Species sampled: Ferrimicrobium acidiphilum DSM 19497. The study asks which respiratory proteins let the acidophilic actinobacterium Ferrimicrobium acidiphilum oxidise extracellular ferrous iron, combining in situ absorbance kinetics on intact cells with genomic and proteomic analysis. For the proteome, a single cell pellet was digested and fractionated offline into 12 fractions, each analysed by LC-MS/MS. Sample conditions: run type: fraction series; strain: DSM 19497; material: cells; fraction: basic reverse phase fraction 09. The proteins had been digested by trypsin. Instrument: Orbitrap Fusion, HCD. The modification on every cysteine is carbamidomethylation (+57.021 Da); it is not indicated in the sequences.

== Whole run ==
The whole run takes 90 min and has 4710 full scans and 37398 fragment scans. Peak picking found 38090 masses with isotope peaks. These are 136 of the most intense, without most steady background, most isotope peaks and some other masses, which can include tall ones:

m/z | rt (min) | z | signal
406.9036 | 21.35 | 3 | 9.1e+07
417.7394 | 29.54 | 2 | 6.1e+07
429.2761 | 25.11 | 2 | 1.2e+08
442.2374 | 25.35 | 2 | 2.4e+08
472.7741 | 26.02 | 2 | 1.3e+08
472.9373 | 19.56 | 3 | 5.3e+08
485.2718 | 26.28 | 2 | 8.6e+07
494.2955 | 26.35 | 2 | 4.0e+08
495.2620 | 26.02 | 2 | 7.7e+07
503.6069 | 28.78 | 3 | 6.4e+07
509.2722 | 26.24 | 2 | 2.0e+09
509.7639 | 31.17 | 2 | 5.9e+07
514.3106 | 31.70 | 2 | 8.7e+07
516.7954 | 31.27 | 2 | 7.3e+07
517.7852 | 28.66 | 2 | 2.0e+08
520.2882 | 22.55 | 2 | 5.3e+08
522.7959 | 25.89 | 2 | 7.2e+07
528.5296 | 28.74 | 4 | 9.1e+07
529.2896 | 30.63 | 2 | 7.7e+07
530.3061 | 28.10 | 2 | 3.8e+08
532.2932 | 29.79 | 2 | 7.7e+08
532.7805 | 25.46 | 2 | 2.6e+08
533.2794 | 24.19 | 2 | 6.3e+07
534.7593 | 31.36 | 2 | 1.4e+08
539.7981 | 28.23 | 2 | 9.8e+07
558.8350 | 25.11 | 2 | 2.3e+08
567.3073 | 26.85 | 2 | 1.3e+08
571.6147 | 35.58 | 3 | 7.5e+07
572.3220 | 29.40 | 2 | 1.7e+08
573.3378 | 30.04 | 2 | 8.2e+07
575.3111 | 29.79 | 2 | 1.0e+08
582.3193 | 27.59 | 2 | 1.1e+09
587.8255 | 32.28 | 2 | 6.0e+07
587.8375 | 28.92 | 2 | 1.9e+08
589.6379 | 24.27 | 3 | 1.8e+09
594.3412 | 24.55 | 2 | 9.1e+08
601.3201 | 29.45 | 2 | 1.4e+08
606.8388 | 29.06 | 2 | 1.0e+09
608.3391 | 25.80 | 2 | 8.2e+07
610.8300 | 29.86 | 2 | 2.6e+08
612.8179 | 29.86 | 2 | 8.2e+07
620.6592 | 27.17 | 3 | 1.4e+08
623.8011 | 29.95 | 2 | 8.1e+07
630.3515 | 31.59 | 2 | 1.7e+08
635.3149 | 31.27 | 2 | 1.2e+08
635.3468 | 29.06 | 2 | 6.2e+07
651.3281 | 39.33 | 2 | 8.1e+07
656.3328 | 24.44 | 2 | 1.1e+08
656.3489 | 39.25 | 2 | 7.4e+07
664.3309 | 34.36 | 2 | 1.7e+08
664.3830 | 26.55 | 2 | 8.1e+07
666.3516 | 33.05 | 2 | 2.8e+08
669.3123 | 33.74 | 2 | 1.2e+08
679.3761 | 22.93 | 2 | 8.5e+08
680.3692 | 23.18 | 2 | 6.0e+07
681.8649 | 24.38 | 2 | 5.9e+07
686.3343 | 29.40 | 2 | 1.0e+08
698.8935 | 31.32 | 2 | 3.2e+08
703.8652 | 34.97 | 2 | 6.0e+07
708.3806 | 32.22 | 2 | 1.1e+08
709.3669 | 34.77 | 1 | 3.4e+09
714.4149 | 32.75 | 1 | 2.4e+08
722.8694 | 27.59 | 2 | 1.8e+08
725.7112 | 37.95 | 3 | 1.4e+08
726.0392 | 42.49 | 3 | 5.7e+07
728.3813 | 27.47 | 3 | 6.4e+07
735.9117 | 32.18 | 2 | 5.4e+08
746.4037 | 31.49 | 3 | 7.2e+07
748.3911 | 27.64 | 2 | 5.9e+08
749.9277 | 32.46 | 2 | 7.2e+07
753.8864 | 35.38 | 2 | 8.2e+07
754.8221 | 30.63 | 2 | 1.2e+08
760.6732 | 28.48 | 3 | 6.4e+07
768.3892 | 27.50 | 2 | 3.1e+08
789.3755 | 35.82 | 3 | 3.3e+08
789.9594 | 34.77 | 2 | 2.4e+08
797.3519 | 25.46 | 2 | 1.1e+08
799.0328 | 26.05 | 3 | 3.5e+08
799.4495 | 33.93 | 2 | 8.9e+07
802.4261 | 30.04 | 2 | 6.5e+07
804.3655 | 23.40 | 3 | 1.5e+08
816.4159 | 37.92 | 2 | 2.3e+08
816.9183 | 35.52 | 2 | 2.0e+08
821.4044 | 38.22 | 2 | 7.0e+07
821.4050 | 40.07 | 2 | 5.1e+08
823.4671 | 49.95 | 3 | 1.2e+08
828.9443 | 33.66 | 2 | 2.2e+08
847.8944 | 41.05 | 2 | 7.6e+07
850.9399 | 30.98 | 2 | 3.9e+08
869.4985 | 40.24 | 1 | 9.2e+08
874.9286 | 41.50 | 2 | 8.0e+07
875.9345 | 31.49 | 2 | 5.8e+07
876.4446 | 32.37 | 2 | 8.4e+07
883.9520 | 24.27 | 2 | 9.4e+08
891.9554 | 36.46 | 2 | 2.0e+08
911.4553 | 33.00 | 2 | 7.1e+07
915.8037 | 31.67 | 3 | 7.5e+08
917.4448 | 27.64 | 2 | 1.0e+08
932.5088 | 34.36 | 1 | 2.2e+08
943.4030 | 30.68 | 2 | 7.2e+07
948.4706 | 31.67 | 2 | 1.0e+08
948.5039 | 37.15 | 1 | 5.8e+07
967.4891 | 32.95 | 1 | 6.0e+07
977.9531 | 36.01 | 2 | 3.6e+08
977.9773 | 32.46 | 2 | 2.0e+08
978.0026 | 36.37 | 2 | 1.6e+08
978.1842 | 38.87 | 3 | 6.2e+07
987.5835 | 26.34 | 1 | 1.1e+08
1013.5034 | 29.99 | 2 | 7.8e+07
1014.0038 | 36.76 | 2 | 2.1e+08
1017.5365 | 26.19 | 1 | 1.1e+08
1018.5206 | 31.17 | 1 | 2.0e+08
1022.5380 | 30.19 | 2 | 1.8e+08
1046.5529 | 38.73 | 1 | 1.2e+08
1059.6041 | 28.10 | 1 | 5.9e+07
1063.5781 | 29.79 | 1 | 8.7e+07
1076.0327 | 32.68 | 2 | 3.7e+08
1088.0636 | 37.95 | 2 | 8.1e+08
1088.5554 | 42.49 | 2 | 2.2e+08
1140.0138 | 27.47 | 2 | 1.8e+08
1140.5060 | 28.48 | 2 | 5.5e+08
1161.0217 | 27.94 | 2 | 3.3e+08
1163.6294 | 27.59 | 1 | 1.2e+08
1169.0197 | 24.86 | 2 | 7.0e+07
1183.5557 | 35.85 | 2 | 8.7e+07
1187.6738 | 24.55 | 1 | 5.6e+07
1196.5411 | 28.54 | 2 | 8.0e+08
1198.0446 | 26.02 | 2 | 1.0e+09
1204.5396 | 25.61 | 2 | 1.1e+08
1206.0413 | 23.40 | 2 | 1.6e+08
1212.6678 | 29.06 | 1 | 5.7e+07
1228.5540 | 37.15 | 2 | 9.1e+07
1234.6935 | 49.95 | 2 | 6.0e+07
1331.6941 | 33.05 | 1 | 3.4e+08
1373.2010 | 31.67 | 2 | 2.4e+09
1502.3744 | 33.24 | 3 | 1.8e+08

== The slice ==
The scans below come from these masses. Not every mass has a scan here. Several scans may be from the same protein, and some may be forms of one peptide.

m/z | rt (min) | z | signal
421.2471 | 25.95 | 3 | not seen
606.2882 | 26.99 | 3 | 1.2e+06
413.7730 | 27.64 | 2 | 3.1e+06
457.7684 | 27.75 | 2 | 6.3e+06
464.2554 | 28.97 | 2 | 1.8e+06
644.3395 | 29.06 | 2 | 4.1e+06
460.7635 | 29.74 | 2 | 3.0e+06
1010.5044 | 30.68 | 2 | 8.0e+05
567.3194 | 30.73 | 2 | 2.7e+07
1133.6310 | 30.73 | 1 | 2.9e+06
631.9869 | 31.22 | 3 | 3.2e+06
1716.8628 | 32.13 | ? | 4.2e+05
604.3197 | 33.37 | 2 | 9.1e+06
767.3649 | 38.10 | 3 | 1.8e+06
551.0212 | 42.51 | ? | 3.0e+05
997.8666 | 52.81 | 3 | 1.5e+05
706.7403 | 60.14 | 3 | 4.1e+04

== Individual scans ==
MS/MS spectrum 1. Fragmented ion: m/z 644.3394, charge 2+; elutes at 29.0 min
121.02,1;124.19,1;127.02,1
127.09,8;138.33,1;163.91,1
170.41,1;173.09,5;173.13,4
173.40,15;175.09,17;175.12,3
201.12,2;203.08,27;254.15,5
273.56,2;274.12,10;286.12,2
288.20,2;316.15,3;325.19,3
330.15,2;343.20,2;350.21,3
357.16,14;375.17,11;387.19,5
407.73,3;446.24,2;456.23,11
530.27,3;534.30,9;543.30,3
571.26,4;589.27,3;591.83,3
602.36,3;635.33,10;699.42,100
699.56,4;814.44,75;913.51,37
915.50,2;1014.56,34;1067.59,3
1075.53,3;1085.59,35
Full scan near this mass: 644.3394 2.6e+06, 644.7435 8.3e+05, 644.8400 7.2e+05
Call: AMATVDPSQVIR
P(correct): 0.99
Other contenders: none close
Source protein: Glucose-6-phosphate 1-dehydrogenase (zwf2, A0A0D8FTF9)
Matched peaks:
  173.09 int. AT
  173.13 int. TV-CO
  175.09 a2
  175.12 y1
  201.12 int. TV
  203.08 b2
  274.12 b3
  288.20 y2
  316.15 int. TVD
  350.21 y6^2
  357.16 b4-H2O
  375.17 b4
  387.19 int. ATVD
  407.73 y7^2
  456.23 b5-H2O
  534.30 y10-H2O^2
  543.30 y10^2
  571.26 b6-H2O
  589.27 b6
  602.36 y5
  635.33 parent-H2O^2
  699.42 y6
  814.44 y7
  913.51 y8
  1014.56 y9
  1067.59 y10-H2O
  1085.59 y10

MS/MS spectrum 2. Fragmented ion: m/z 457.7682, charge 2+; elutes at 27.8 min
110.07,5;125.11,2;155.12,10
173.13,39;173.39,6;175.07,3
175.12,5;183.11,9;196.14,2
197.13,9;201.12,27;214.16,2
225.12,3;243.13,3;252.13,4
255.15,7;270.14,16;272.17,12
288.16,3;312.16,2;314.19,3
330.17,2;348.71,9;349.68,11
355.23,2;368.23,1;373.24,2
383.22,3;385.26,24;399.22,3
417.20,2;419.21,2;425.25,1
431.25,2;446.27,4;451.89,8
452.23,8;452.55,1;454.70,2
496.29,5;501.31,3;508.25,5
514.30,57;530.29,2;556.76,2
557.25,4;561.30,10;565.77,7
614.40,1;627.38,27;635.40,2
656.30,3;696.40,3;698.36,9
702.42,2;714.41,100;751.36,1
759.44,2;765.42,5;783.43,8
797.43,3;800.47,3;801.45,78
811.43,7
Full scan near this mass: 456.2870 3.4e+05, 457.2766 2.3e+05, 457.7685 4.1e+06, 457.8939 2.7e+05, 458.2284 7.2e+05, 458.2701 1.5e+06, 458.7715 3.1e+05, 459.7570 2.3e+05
Call: LSSLELPR
P(correct): 0.99
Other contenders: none close
Source protein: Glucose-6-phosphate 1-dehydrogenase (zwf2, A0A0D8FTF9)
Matched peaks:
  173.13 a2
  175.07 int. SS
  175.12 y1
  183.11 b2-H2O
  201.12 b2
  225.12 int. LE-H2O
  243.13 int. LE
  255.15 y2-NH3
  270.14 b3-H2O
  272.17 y2
  288.16 b3
  312.16 int. SLE-H2O
  314.19 y5^2
  330.17 int. SLE
  348.71 y6-H2O^2
  368.23 y3-NH3
  385.26 y3
  417.20 int. SSLE
  496.29 y4-H2O
  514.30 y4
  530.29 b5
  627.38 y5
  696.40 y6-H2O
  714.41 y6
  783.43 y7-H2O
  801.45 y7

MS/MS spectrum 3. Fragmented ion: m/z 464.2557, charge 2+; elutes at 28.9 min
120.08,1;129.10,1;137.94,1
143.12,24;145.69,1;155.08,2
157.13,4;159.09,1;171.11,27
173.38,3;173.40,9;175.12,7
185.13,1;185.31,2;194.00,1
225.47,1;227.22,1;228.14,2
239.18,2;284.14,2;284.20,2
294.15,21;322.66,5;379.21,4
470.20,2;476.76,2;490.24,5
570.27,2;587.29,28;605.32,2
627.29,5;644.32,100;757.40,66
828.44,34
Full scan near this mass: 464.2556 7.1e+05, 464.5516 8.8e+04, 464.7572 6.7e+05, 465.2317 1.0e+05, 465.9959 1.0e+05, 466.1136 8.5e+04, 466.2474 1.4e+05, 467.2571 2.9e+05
Call: VAIGPWER
P(correct): 0.99
Other contenders: none close
Source protein: Glutamine-dependent NAD(+) synthetase (nadE, A0A0D8FV23)
Matched peaks:
  143.12 a2
  155.08 int. GP
  157.13 int. AI-CO
  159.09 W immonium
  171.11 b2
  175.12 y1
  185.13 int. AI
  284.20 b3
  294.15 y4^2
  322.66 y5^2
  379.21 y6^2
  470.20 int. GPWE
  490.24 y3
  570.27 y4-NH3
  587.29 y4
  627.29 y5-NH3
  644.32 y5
  757.40 y6
  828.44 y7

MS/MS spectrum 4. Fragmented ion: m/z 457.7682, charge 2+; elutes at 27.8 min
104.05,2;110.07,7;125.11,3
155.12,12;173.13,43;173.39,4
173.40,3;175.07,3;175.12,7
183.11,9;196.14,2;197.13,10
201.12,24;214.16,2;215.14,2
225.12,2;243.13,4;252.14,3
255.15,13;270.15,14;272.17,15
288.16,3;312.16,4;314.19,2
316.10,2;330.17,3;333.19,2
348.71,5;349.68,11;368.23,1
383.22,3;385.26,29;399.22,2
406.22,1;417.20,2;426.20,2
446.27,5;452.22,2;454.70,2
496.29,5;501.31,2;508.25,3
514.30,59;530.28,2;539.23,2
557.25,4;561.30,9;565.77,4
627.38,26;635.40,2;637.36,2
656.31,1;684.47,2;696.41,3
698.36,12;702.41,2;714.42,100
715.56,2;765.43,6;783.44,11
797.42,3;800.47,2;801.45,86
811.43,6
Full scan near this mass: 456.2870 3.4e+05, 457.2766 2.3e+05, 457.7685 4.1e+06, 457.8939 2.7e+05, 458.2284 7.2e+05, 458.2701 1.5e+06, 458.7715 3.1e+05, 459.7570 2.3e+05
The same precursor as scan 2 and at about the same time. The peaks in common include scan 2's y1, y2, y3, y4, y5, y5^2, y6 and y7.
Call: LSSLELPR
P(correct): 0.99
Other contenders: none close
Source protein: Glucose-6-phosphate 1-dehydrogenase (zwf2, A0A0D8FTF9)
Matched peaks:
  173.13 a2
  175.07 int. SS
  175.12 y1
  183.11 b2-H2O
  201.12 b2
  215.14 int. LE-CO
  225.12 int. LE-H2O
  243.13 int. LE
  255.15 y2-NH3
  270.15 b3-H2O
  272.17 y2
  288.16 b3
  312.16 int. SLE-H2O
  314.19 y5^2
  330.17 int. SLE
  348.71 y6-H2O^2
  368.23 y3-NH3
  385.26 y3
  417.20 int. SSLE
  496.29 y4-H2O
  514.30 y4
  530.28 b5
  627.38 y5
  696.41 y6-H2O
  714.42 y6
  783.44 y7-H2O
  801.45 y7

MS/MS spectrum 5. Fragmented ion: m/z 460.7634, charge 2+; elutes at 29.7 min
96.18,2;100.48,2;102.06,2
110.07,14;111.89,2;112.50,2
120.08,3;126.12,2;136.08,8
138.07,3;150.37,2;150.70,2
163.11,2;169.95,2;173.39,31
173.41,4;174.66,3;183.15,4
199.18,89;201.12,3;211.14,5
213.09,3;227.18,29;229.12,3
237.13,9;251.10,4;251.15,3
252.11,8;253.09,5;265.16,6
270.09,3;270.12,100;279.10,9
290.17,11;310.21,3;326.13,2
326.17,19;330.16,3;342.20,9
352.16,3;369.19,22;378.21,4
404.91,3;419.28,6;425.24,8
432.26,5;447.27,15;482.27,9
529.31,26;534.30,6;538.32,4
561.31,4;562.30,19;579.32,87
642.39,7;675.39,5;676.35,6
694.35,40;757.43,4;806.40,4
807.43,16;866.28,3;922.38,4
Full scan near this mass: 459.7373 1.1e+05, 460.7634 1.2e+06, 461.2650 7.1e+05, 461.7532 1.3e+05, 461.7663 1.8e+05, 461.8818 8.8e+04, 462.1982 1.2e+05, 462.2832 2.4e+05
Call: ILDPLVHN
P(correct): 0.99
Other contenders: none close
Source protein: Glucose-6-phosphate 1-dehydrogenase (zwf2, A0A0D8FTF9)
Matched peaks:
  110.07 H immonium
  183.15 int. PL-CO
  199.18 a2
  201.12 int. LD-CO
  211.14 int. PL
  213.09 int. DP
  227.18 b2
  229.12 int. LD
  237.13 int. VH
  252.11 y2-H2O
  253.09 y2-NH3
  270.12 y2
  290.17 y5^2
  310.21 int. PLV
  326.17 int. LDP
  342.20 b3
  352.16 y3-NH3
  369.19 y3
  425.24 int. DPLV
  447.27 int. PLVH
  482.27 y4
  562.30 y5-NH3
  579.32 y5
  676.35 y6-H2O
  694.35 y6
  807.43 y7

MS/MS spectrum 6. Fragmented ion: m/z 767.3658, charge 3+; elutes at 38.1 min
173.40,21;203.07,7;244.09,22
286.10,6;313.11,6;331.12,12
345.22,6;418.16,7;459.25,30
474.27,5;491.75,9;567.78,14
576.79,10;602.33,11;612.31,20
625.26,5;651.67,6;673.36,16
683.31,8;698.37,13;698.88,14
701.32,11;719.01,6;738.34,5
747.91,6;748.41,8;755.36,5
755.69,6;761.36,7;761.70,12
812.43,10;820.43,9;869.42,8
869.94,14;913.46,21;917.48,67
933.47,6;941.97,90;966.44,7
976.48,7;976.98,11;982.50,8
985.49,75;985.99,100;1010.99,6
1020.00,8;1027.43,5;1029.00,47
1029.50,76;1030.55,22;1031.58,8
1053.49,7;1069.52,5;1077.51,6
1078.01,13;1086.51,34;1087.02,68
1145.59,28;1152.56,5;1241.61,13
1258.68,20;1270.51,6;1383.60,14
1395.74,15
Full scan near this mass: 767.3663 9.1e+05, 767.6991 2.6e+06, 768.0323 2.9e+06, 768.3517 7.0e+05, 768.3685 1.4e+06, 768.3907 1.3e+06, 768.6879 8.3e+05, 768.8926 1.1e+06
Call: GADSSGSDEVHLDLPFAQELGR
P(correct): 0.99
Other contenders: none close
Source protein: Glucose-6-phosphate 1-dehydrogenase (zwf2, A0A0D8FTF9)
Matched peaks:
  203.07 int. DS
  244.09 b3
  313.11 b4-H2O
  331.12 b4
  345.22 y3
  418.16 b5
  459.25 y8^2
  474.27 y4
  602.33 y5
  673.36 y6
  698.37 y12^2
  698.88 y12^2 isotope
  747.91 y13^2
  748.41 y13^2 isotope
  761.36 parent-H2O^3
  761.70 parent-H2O^3 isotope
  812.43 y14^2
  820.43 y7
  869.94 y15^2
  913.46 y16^2
  917.48 y8
  941.97 y17^2
  976.48 y18-H2O^2
  976.98 y18-H2O^2 isotope
  985.49 y18^2
  985.99 y18^2 isotope
  1020.00 y19-H2O^2
  1029.00 y19^2
  1029.50 y19^2 isotope
  1077.51 y20-H2O^2
  1078.01 y20-NH3^2
  1086.51 y20^2
  1087.02 y20^2 isotope
  1145.59 y10
  1258.68 y11
  1270.51 b13
  1383.60 b14
  1395.74 y12

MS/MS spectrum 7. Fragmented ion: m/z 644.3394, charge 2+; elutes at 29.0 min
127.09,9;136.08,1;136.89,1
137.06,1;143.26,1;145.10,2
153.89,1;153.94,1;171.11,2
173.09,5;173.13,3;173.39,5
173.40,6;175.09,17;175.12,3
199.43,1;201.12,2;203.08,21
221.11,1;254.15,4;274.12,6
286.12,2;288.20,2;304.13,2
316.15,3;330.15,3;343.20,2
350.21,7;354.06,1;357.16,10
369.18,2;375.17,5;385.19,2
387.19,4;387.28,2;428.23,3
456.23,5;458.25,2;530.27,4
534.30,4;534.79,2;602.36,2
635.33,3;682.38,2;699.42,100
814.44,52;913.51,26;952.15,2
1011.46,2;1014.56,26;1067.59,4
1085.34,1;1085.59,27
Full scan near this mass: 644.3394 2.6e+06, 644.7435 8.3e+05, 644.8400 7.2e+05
Same precursor as scan 1 and at about the same time. Recurring here: that scan's y2, y5, y6, y6^2, y7, y8, y9 and y10.
Call: AMATVDPSQVIR
P(correct): 0.99
Other contenders: none close
Source protein: Glucose-6-phosphate 1-dehydrogenase (zwf2, A0A0D8FTF9)
Matched peaks:
  145.10 int. AT-CO
  173.09 int. AT
  173.13 int. TV-CO
  175.09 a2
  175.12 y1
  201.12 int. TV
  203.08 b2
  274.12 b3
  286.12 int. MAT-H2O
  288.20 y2
  304.13 int. MAT
  316.15 int. TVD
  350.21 y6^2
  357.16 b4-H2O
  375.17 b4
  387.19 int. ATVD
  387.28 y3
  456.23 b5-H2O
  534.30 y10-H2O^2
  534.79 y10-NH3^2
  602.36 y5
  635.33 parent-H2O^2
  682.38 y6-NH3
  699.42 y6
  814.44 y7
  913.51 y8
  1014.56 y9
  1067.59 y10-H2O
  1085.59 y10

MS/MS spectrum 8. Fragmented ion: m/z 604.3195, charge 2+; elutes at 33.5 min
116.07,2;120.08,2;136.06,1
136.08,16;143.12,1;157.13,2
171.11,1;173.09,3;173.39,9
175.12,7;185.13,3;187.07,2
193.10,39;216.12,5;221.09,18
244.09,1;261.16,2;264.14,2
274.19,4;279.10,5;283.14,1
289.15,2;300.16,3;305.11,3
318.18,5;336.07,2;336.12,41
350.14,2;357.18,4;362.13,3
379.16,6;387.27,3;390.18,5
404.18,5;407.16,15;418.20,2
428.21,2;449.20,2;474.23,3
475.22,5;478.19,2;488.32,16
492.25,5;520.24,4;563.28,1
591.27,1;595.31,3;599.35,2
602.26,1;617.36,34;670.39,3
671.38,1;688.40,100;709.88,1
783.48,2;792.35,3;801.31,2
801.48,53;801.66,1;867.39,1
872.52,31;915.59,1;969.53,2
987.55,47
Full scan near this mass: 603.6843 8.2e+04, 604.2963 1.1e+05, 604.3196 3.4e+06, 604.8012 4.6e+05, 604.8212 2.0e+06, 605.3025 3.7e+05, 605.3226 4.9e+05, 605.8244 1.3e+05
Call: GYDALAETLVR
P(correct): 0.99
Other contenders: none close
Source protein: UDP-N-acetylglucosamine 1-carboxyvinyltransferase (murA, A0A0D8FW83)
Matched peaks:
  136.08 Y immonium
  157.13 int. AL-CO
  175.12 y1
  185.13 int. AL
  187.07 int. DA
  193.10 a2
  221.09 b2
  274.19 y2
  279.10 int. YD
  300.16 int. DAL
  336.12 b3
  350.14 int. YDA
  379.16 a4
  387.27 y3
  407.16 b4
  488.32 y4
  492.25 a5
  520.24 b5
  563.28 a6
  591.27 b6
  595.31 parent-H2O^2
  599.35 y5-H2O
  617.36 y5
  670.39 y6-H2O
  671.38 y6-NH3
  688.40 y6
  783.48 y7-H2O
  801.48 y7
  872.52 y8
  969.53 y9-H2O
  987.55 y9

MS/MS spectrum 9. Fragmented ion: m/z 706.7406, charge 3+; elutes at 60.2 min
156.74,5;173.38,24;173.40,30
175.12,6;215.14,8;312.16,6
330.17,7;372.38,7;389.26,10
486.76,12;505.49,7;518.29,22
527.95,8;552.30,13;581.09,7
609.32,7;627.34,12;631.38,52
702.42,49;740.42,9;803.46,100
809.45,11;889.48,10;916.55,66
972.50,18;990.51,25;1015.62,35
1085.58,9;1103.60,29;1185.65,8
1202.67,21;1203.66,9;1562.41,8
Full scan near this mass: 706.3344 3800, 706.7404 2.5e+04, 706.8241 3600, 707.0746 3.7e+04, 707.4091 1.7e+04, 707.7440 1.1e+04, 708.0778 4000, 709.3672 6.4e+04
Call: LTDPTVISYLVITAIEITR
P(correct): 0.99
Other contenders: none close
Source protein: Amidohydrolase (FEAC_09210, A0A0D8FWB9)
Matched peaks:
  175.12 y1
  215.14 b2
  312.16 b3-H2O
  330.17 b3
  518.29 y4
  609.32 b6-H2O
  627.34 b6
  631.38 y5
  702.42 y6
  740.42 b7
  803.46 y7
  809.45 b8-H2O
  916.55 y8
  972.50 b9-H2O
  990.51 b9
  1015.62 y9
  1085.58 b10-H2O
  1103.60 b10
  1202.67 b11

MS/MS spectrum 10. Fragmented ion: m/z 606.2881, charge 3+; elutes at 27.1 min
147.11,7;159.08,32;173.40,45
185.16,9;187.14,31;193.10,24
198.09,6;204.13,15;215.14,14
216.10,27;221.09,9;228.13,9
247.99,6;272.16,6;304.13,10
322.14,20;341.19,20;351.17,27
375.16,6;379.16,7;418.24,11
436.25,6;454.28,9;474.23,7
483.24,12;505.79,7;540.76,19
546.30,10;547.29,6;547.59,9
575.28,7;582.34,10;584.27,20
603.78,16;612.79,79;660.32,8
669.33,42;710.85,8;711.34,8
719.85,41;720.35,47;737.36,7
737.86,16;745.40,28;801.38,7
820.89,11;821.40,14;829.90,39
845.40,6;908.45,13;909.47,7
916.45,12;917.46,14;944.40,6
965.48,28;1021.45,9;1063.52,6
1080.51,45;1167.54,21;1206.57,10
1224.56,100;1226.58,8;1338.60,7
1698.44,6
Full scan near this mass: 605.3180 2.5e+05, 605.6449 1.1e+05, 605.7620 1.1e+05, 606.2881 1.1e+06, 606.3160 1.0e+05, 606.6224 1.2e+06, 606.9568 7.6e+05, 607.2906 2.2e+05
Call: SAGYTIGSN(+0.98)GYYQLHGK
P(correct): 0.99
Other contenders: none close
Source protein: Nickel-binding periplasmic protein (nikA, A0A0D8FT76)
Matched peaks:
  147.11 y1
  159.08 b2
  187.14 int. TI-CO
  193.10 int. GY-CO
  198.09 b3-H2O
  204.13 y2
  215.14 int. TI
  216.10 b3
  221.09 int. GY
  272.16 int. TIG
  304.13 int. GYT-H2O
  322.14 int. GYT
  341.19 y3
  351.17 a4
  379.16 b4
  454.28 y4
  483.24 y8^2
  540.76 y9^2
  575.28 b6-H2O
  582.34 y5
  584.27 y10^2
  603.78 y11-H2O^2
  612.79 y11^2
  660.32 y12-H2O^2
  669.33 y12^2
  710.85 y13-H2O^2
  711.34 y13-NH3^2
  719.85 y13^2
  720.35 y13^2 isotope
  745.40 y6
  801.38 y14^2
  820.89 y15-H2O^2
  821.40 y15-H2O^2 isotope
  829.90 y15^2
  908.45 y7
  965.48 y8
  1080.51 y9
  1167.54 y10
  1224.56 y11

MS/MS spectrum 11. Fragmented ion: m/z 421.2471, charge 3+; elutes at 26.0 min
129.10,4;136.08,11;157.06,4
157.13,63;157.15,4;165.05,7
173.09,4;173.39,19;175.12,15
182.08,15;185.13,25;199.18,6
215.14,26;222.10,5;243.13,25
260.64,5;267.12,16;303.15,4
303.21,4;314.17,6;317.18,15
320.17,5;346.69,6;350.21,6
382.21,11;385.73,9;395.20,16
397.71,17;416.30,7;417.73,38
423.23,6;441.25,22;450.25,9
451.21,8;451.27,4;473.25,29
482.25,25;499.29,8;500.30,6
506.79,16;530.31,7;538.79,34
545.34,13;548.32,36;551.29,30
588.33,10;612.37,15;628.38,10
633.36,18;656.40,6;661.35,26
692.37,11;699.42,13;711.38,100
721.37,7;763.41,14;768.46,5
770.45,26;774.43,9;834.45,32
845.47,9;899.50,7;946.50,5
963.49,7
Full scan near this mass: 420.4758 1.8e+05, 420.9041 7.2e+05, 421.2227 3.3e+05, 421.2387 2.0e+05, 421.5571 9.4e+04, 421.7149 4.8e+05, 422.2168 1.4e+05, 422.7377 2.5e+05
Call: KQLEIVGVGYR
P(correct): 0.90
Other contenders: none close
Source protein: Large ribosomal subunit protein uL6 (rplF, A0A0D8FYR3)
Matched peaks:
  136.08 Y immonium
  175.12 y1
  320.17 y2-H2O
  395.20 y3
  499.29 b4
  551.29 y5
  612.37 b5
  768.46 b7
Probable co-eluting peptide: ALLEAAM(+15.99)ELKR [z=3] - b2 185.13, y2 303.21, y3 416.30, y4 545.34, y5 692.37, y6 763.41, y7 834.45, y8 963.49

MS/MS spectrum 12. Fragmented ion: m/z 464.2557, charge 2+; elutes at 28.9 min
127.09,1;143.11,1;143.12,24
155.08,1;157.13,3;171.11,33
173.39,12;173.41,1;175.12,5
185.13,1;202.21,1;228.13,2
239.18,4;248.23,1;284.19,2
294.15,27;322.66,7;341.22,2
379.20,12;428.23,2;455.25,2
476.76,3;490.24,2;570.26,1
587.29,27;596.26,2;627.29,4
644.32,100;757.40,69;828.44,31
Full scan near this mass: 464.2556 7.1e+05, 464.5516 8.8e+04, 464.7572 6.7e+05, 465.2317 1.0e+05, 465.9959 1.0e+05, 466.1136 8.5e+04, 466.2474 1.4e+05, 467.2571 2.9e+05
The same precursor as scan 3 and at about the same time. The peaks in common include that scan's y3, y4, y4^2, y5, y5^2, y6, y6^2 and y7.
Call: VAIGPWER
P(correct): 0.99
Other contenders: none close
Source protein: Glutamine-dependent NAD(+) synthetase (nadE, A0A0D8FV23)
Matched peaks:
  127.09 int. GP-CO
  143.12 a2
  155.08 int. GP
  157.13 int. AI-CO
  171.11 b2
  175.12 y1
  185.13 int. AI
  284.19 b3
  294.15 y4^2
  322.66 y5^2
  341.22 b4
  379.20 y6^2
  455.25 parent-H2O^2
  490.24 y3
  570.26 y4-NH3
  587.29 y4
  627.29 y5-NH3
  644.32 y5
  757.40 y6
  828.44 y7

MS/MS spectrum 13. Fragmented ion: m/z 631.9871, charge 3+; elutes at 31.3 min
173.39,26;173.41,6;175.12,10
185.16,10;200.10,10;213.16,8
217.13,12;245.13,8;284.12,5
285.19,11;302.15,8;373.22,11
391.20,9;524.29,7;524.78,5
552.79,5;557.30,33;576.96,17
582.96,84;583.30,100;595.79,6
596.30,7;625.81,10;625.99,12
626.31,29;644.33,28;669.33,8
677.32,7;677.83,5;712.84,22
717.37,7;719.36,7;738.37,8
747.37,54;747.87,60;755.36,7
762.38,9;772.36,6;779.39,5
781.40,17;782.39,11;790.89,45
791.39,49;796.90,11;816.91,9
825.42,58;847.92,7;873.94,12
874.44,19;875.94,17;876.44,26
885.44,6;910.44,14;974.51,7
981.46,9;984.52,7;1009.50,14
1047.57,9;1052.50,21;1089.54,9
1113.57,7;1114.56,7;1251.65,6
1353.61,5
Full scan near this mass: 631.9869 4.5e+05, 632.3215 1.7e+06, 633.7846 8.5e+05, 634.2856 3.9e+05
Call: FPGVGGQEIVEHSPLGDR
P(correct): 0.99
Other contenders: none close
Source protein: Folylpolyglutamate synthase (fgs, A0A0D8FXS4)
Matched peaks:
  175.12 y1
  217.13 a2
  245.13 b2
  302.15 b3
  391.20 y7^2
  552.79 y10-H2O^2
  557.30 y5
  582.96 y17^3
  583.30 y17^3 isotope
  625.81 b12^2
  625.99 parent-H2O^3
  626.31 y11^2
  644.33 y6
  669.33 b13^2
  738.37 y14-H2O^2
  747.37 y14^2
  747.87 y14^2 isotope
  772.36 b8
  781.40 y7
  796.90 y15^2
  816.91 y16-NH3^2
  825.42 y16^2
  873.94 y17^2
  874.44 y17^2 isotope
  885.44 b9
  910.44 y8
  984.52 b10
  1009.50 y9
  1113.57 b11
  1251.65 y11

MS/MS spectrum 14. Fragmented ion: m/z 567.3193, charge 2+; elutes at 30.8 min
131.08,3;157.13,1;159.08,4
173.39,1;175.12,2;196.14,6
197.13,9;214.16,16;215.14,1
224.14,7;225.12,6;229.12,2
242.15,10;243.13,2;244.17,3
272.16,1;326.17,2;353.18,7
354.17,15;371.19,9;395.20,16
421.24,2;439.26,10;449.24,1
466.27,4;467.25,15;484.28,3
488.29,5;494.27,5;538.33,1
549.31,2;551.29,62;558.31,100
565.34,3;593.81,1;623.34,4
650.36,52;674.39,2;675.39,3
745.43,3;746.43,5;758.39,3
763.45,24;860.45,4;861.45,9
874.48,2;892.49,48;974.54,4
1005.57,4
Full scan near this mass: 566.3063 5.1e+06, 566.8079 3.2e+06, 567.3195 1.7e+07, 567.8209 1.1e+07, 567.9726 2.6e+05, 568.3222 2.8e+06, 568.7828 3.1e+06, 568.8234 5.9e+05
Relative to scan 11, the neutral mass is about 128.10 Da lighter. The peaks in common include scan 11's y1, y3 and y5. Shifted by that mass: scan 11's b4 to 371.19 (b3 here), b5 to 484.28 (b4 here).
Call: QLEIVGVGYR
P(correct): 0.99
Other contenders: none close
Source protein: Large ribosomal subunit protein uL6 (rplF, A0A0D8FYR3)
Matched peaks:
  175.12 y1
  214.16 a2
  215.14 int. LE-CO
  224.14 b2-H2O
  225.12 b2-NH3
  242.15 b2
  243.13 int. LE
  353.18 b3-H2O
  354.17 b3-NH3
  371.19 b3
  395.20 y3
  466.27 b4-H2O
  467.25 b4-NH3
  484.28 b4
  494.27 y4
  551.29 y5
  558.31 parent-H2O^2
  565.34 b5-H2O
  623.34 b6-NH3
  650.36 y6
  746.43 y7-NH3
  763.45 y7
  874.48 y8-H2O
  892.49 y8
  1005.57 y9
Probable co-eluting peptide: SALDASVPFPK [z=2] - b2 159.08, y2 244.17, b3 272.16, y4 488.29, y6 674.39, y7 745.43, y8 860.45

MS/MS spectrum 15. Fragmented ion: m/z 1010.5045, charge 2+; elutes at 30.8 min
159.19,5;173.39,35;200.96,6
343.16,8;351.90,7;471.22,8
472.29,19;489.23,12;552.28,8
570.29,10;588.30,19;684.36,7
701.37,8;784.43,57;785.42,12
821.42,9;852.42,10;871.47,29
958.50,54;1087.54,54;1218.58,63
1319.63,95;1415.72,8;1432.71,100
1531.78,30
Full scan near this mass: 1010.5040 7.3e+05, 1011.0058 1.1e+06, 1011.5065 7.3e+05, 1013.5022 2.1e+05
Call: TSTAQVLTMESSPTNPISR
P(correct): 0.99
Other contenders: none close
Source protein: Nickel-binding periplasmic protein (nikA, A0A0D8FT76)
Matched peaks:
  343.16 b4-H2O
  471.22 b5-H2O
  472.29 y4
  489.23 b5
  570.29 b6-H2O
  588.30 b6
  684.36 b7-NH3
  784.43 y7
  821.42 y15-H2O^2
  871.47 y8
  958.50 y9
  1087.54 y10
  1218.58 y11
  1319.63 y12
  1432.71 y13
  1531.78 y14

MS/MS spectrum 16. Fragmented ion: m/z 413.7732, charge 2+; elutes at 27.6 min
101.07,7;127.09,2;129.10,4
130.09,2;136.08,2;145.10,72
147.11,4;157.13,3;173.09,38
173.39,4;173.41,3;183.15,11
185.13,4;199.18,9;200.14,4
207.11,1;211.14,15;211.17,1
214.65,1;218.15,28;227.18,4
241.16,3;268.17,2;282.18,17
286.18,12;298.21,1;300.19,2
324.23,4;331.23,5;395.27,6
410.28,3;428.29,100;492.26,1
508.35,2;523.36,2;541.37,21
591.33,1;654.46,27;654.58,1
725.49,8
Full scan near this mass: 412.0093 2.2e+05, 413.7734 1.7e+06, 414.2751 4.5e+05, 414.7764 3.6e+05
Call: TALIPIAK
P(correct): 0.99
Other contenders: none close
Source protein: Nickel-binding periplasmic protein (nikA, A0A0D8FT76)
Matched peaks:
  129.10 y1-H2O
  130.09 y1-NH3
  145.10 a2
  147.11 y1
  157.13 int. AL-CO
  173.09 b2
  183.15 int. IP-CO
  185.13 int. AL
  199.18 int. LI-CO
  200.14 y2-H2O
  211.14 int. IP
  214.65 y4^2
  218.15 y2
  227.18 int. LI
  268.17 b3-H2O
  282.18 int. PIA
  286.18 b3
  298.21 int. ALI
  324.23 int. LIP
  331.23 y3
  395.27 int. ALIP
  410.28 y4-H2O
  428.29 y4
  541.37 y5
  654.46 y6
  725.49 y7

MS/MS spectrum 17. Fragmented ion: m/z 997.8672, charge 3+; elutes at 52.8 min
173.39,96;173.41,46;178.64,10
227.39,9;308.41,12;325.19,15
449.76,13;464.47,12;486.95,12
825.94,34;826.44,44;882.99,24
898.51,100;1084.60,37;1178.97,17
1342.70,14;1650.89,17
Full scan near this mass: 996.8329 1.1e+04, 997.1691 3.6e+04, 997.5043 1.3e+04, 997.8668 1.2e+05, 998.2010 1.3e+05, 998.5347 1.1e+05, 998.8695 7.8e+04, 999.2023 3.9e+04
Call: AWFDPLNTVALIPNLNQWPTNQLAVR
P(correct): 0.60
Other contenders: none close
Source protein: Nickel-binding periplasmic protein (nikA, A0A0D8FT76), if the peptide is right
Matched peaks:
  449.76 y8^2
  825.94 y14^2
  826.44 y14^2 isotope
  898.51 y8
  1084.60 y9
  1650.89 y14

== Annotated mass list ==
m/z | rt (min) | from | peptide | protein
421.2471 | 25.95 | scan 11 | KQLEIVGVGYR | rplF
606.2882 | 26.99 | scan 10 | SAGYTIGSN(+0.98)GYYQLHGK | nikA
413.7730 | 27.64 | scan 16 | TALIPIAK | nikA
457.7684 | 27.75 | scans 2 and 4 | LSSLELPR | zwf2
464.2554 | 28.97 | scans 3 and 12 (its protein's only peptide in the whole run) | VAIGPWER | nadE (rests on one peptide)
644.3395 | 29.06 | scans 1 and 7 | AMATVDPSQVIR | zwf2
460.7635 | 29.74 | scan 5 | ILDPLVHN | zwf2
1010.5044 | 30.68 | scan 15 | TSTAQVLTMESSPTNPISR | nikA
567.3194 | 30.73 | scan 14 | QLEIVGVGYR | rplF
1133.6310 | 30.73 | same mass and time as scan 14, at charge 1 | QLEIVGVGYR | rplF
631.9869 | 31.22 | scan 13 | FPGVGGQEIVEHSPLGDR | fgs
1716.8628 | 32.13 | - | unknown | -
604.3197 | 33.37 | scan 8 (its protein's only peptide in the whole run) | GYDALAETLVR | murA (rests on one peptide)
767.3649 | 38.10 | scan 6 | GADSSGSDEVHLDLPFAQELGR | zwf2
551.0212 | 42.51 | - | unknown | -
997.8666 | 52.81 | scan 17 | AWFDPLNTVALIPNLNQWPTNQLAVR (uncertain) | nikA, if the peptide is right
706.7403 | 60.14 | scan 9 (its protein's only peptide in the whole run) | LTDPTVISYLVITAIEITR | Amidohydrolase (A0A0D8FWB9) (rests on one peptide)

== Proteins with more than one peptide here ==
- Scans 1, 2, 4, 5, 6 and 7: 4 peptides of Glucose-6-phosphate 1-dehydrogenase (zwf2, A0A0D8FTF9). These scans cover residues 272-283, 346-353, 378-399 and 431-438 of its 471 residues.
- Scans 10, 15 and 16: 3 peptides of Nickel-binding periplasmic protein (nikA, A0A0D8FT76). These scans cover residues 42-60, 368-384 and 496-503 of its 559 residues. Scan 17 may belong here too.
- Scans 11 and 14: 2 peptides of Large ribosomal subunit protein uL6 (rplF, A0A0D8FYR3). These scans cover residues 85-95 of its 179 residues.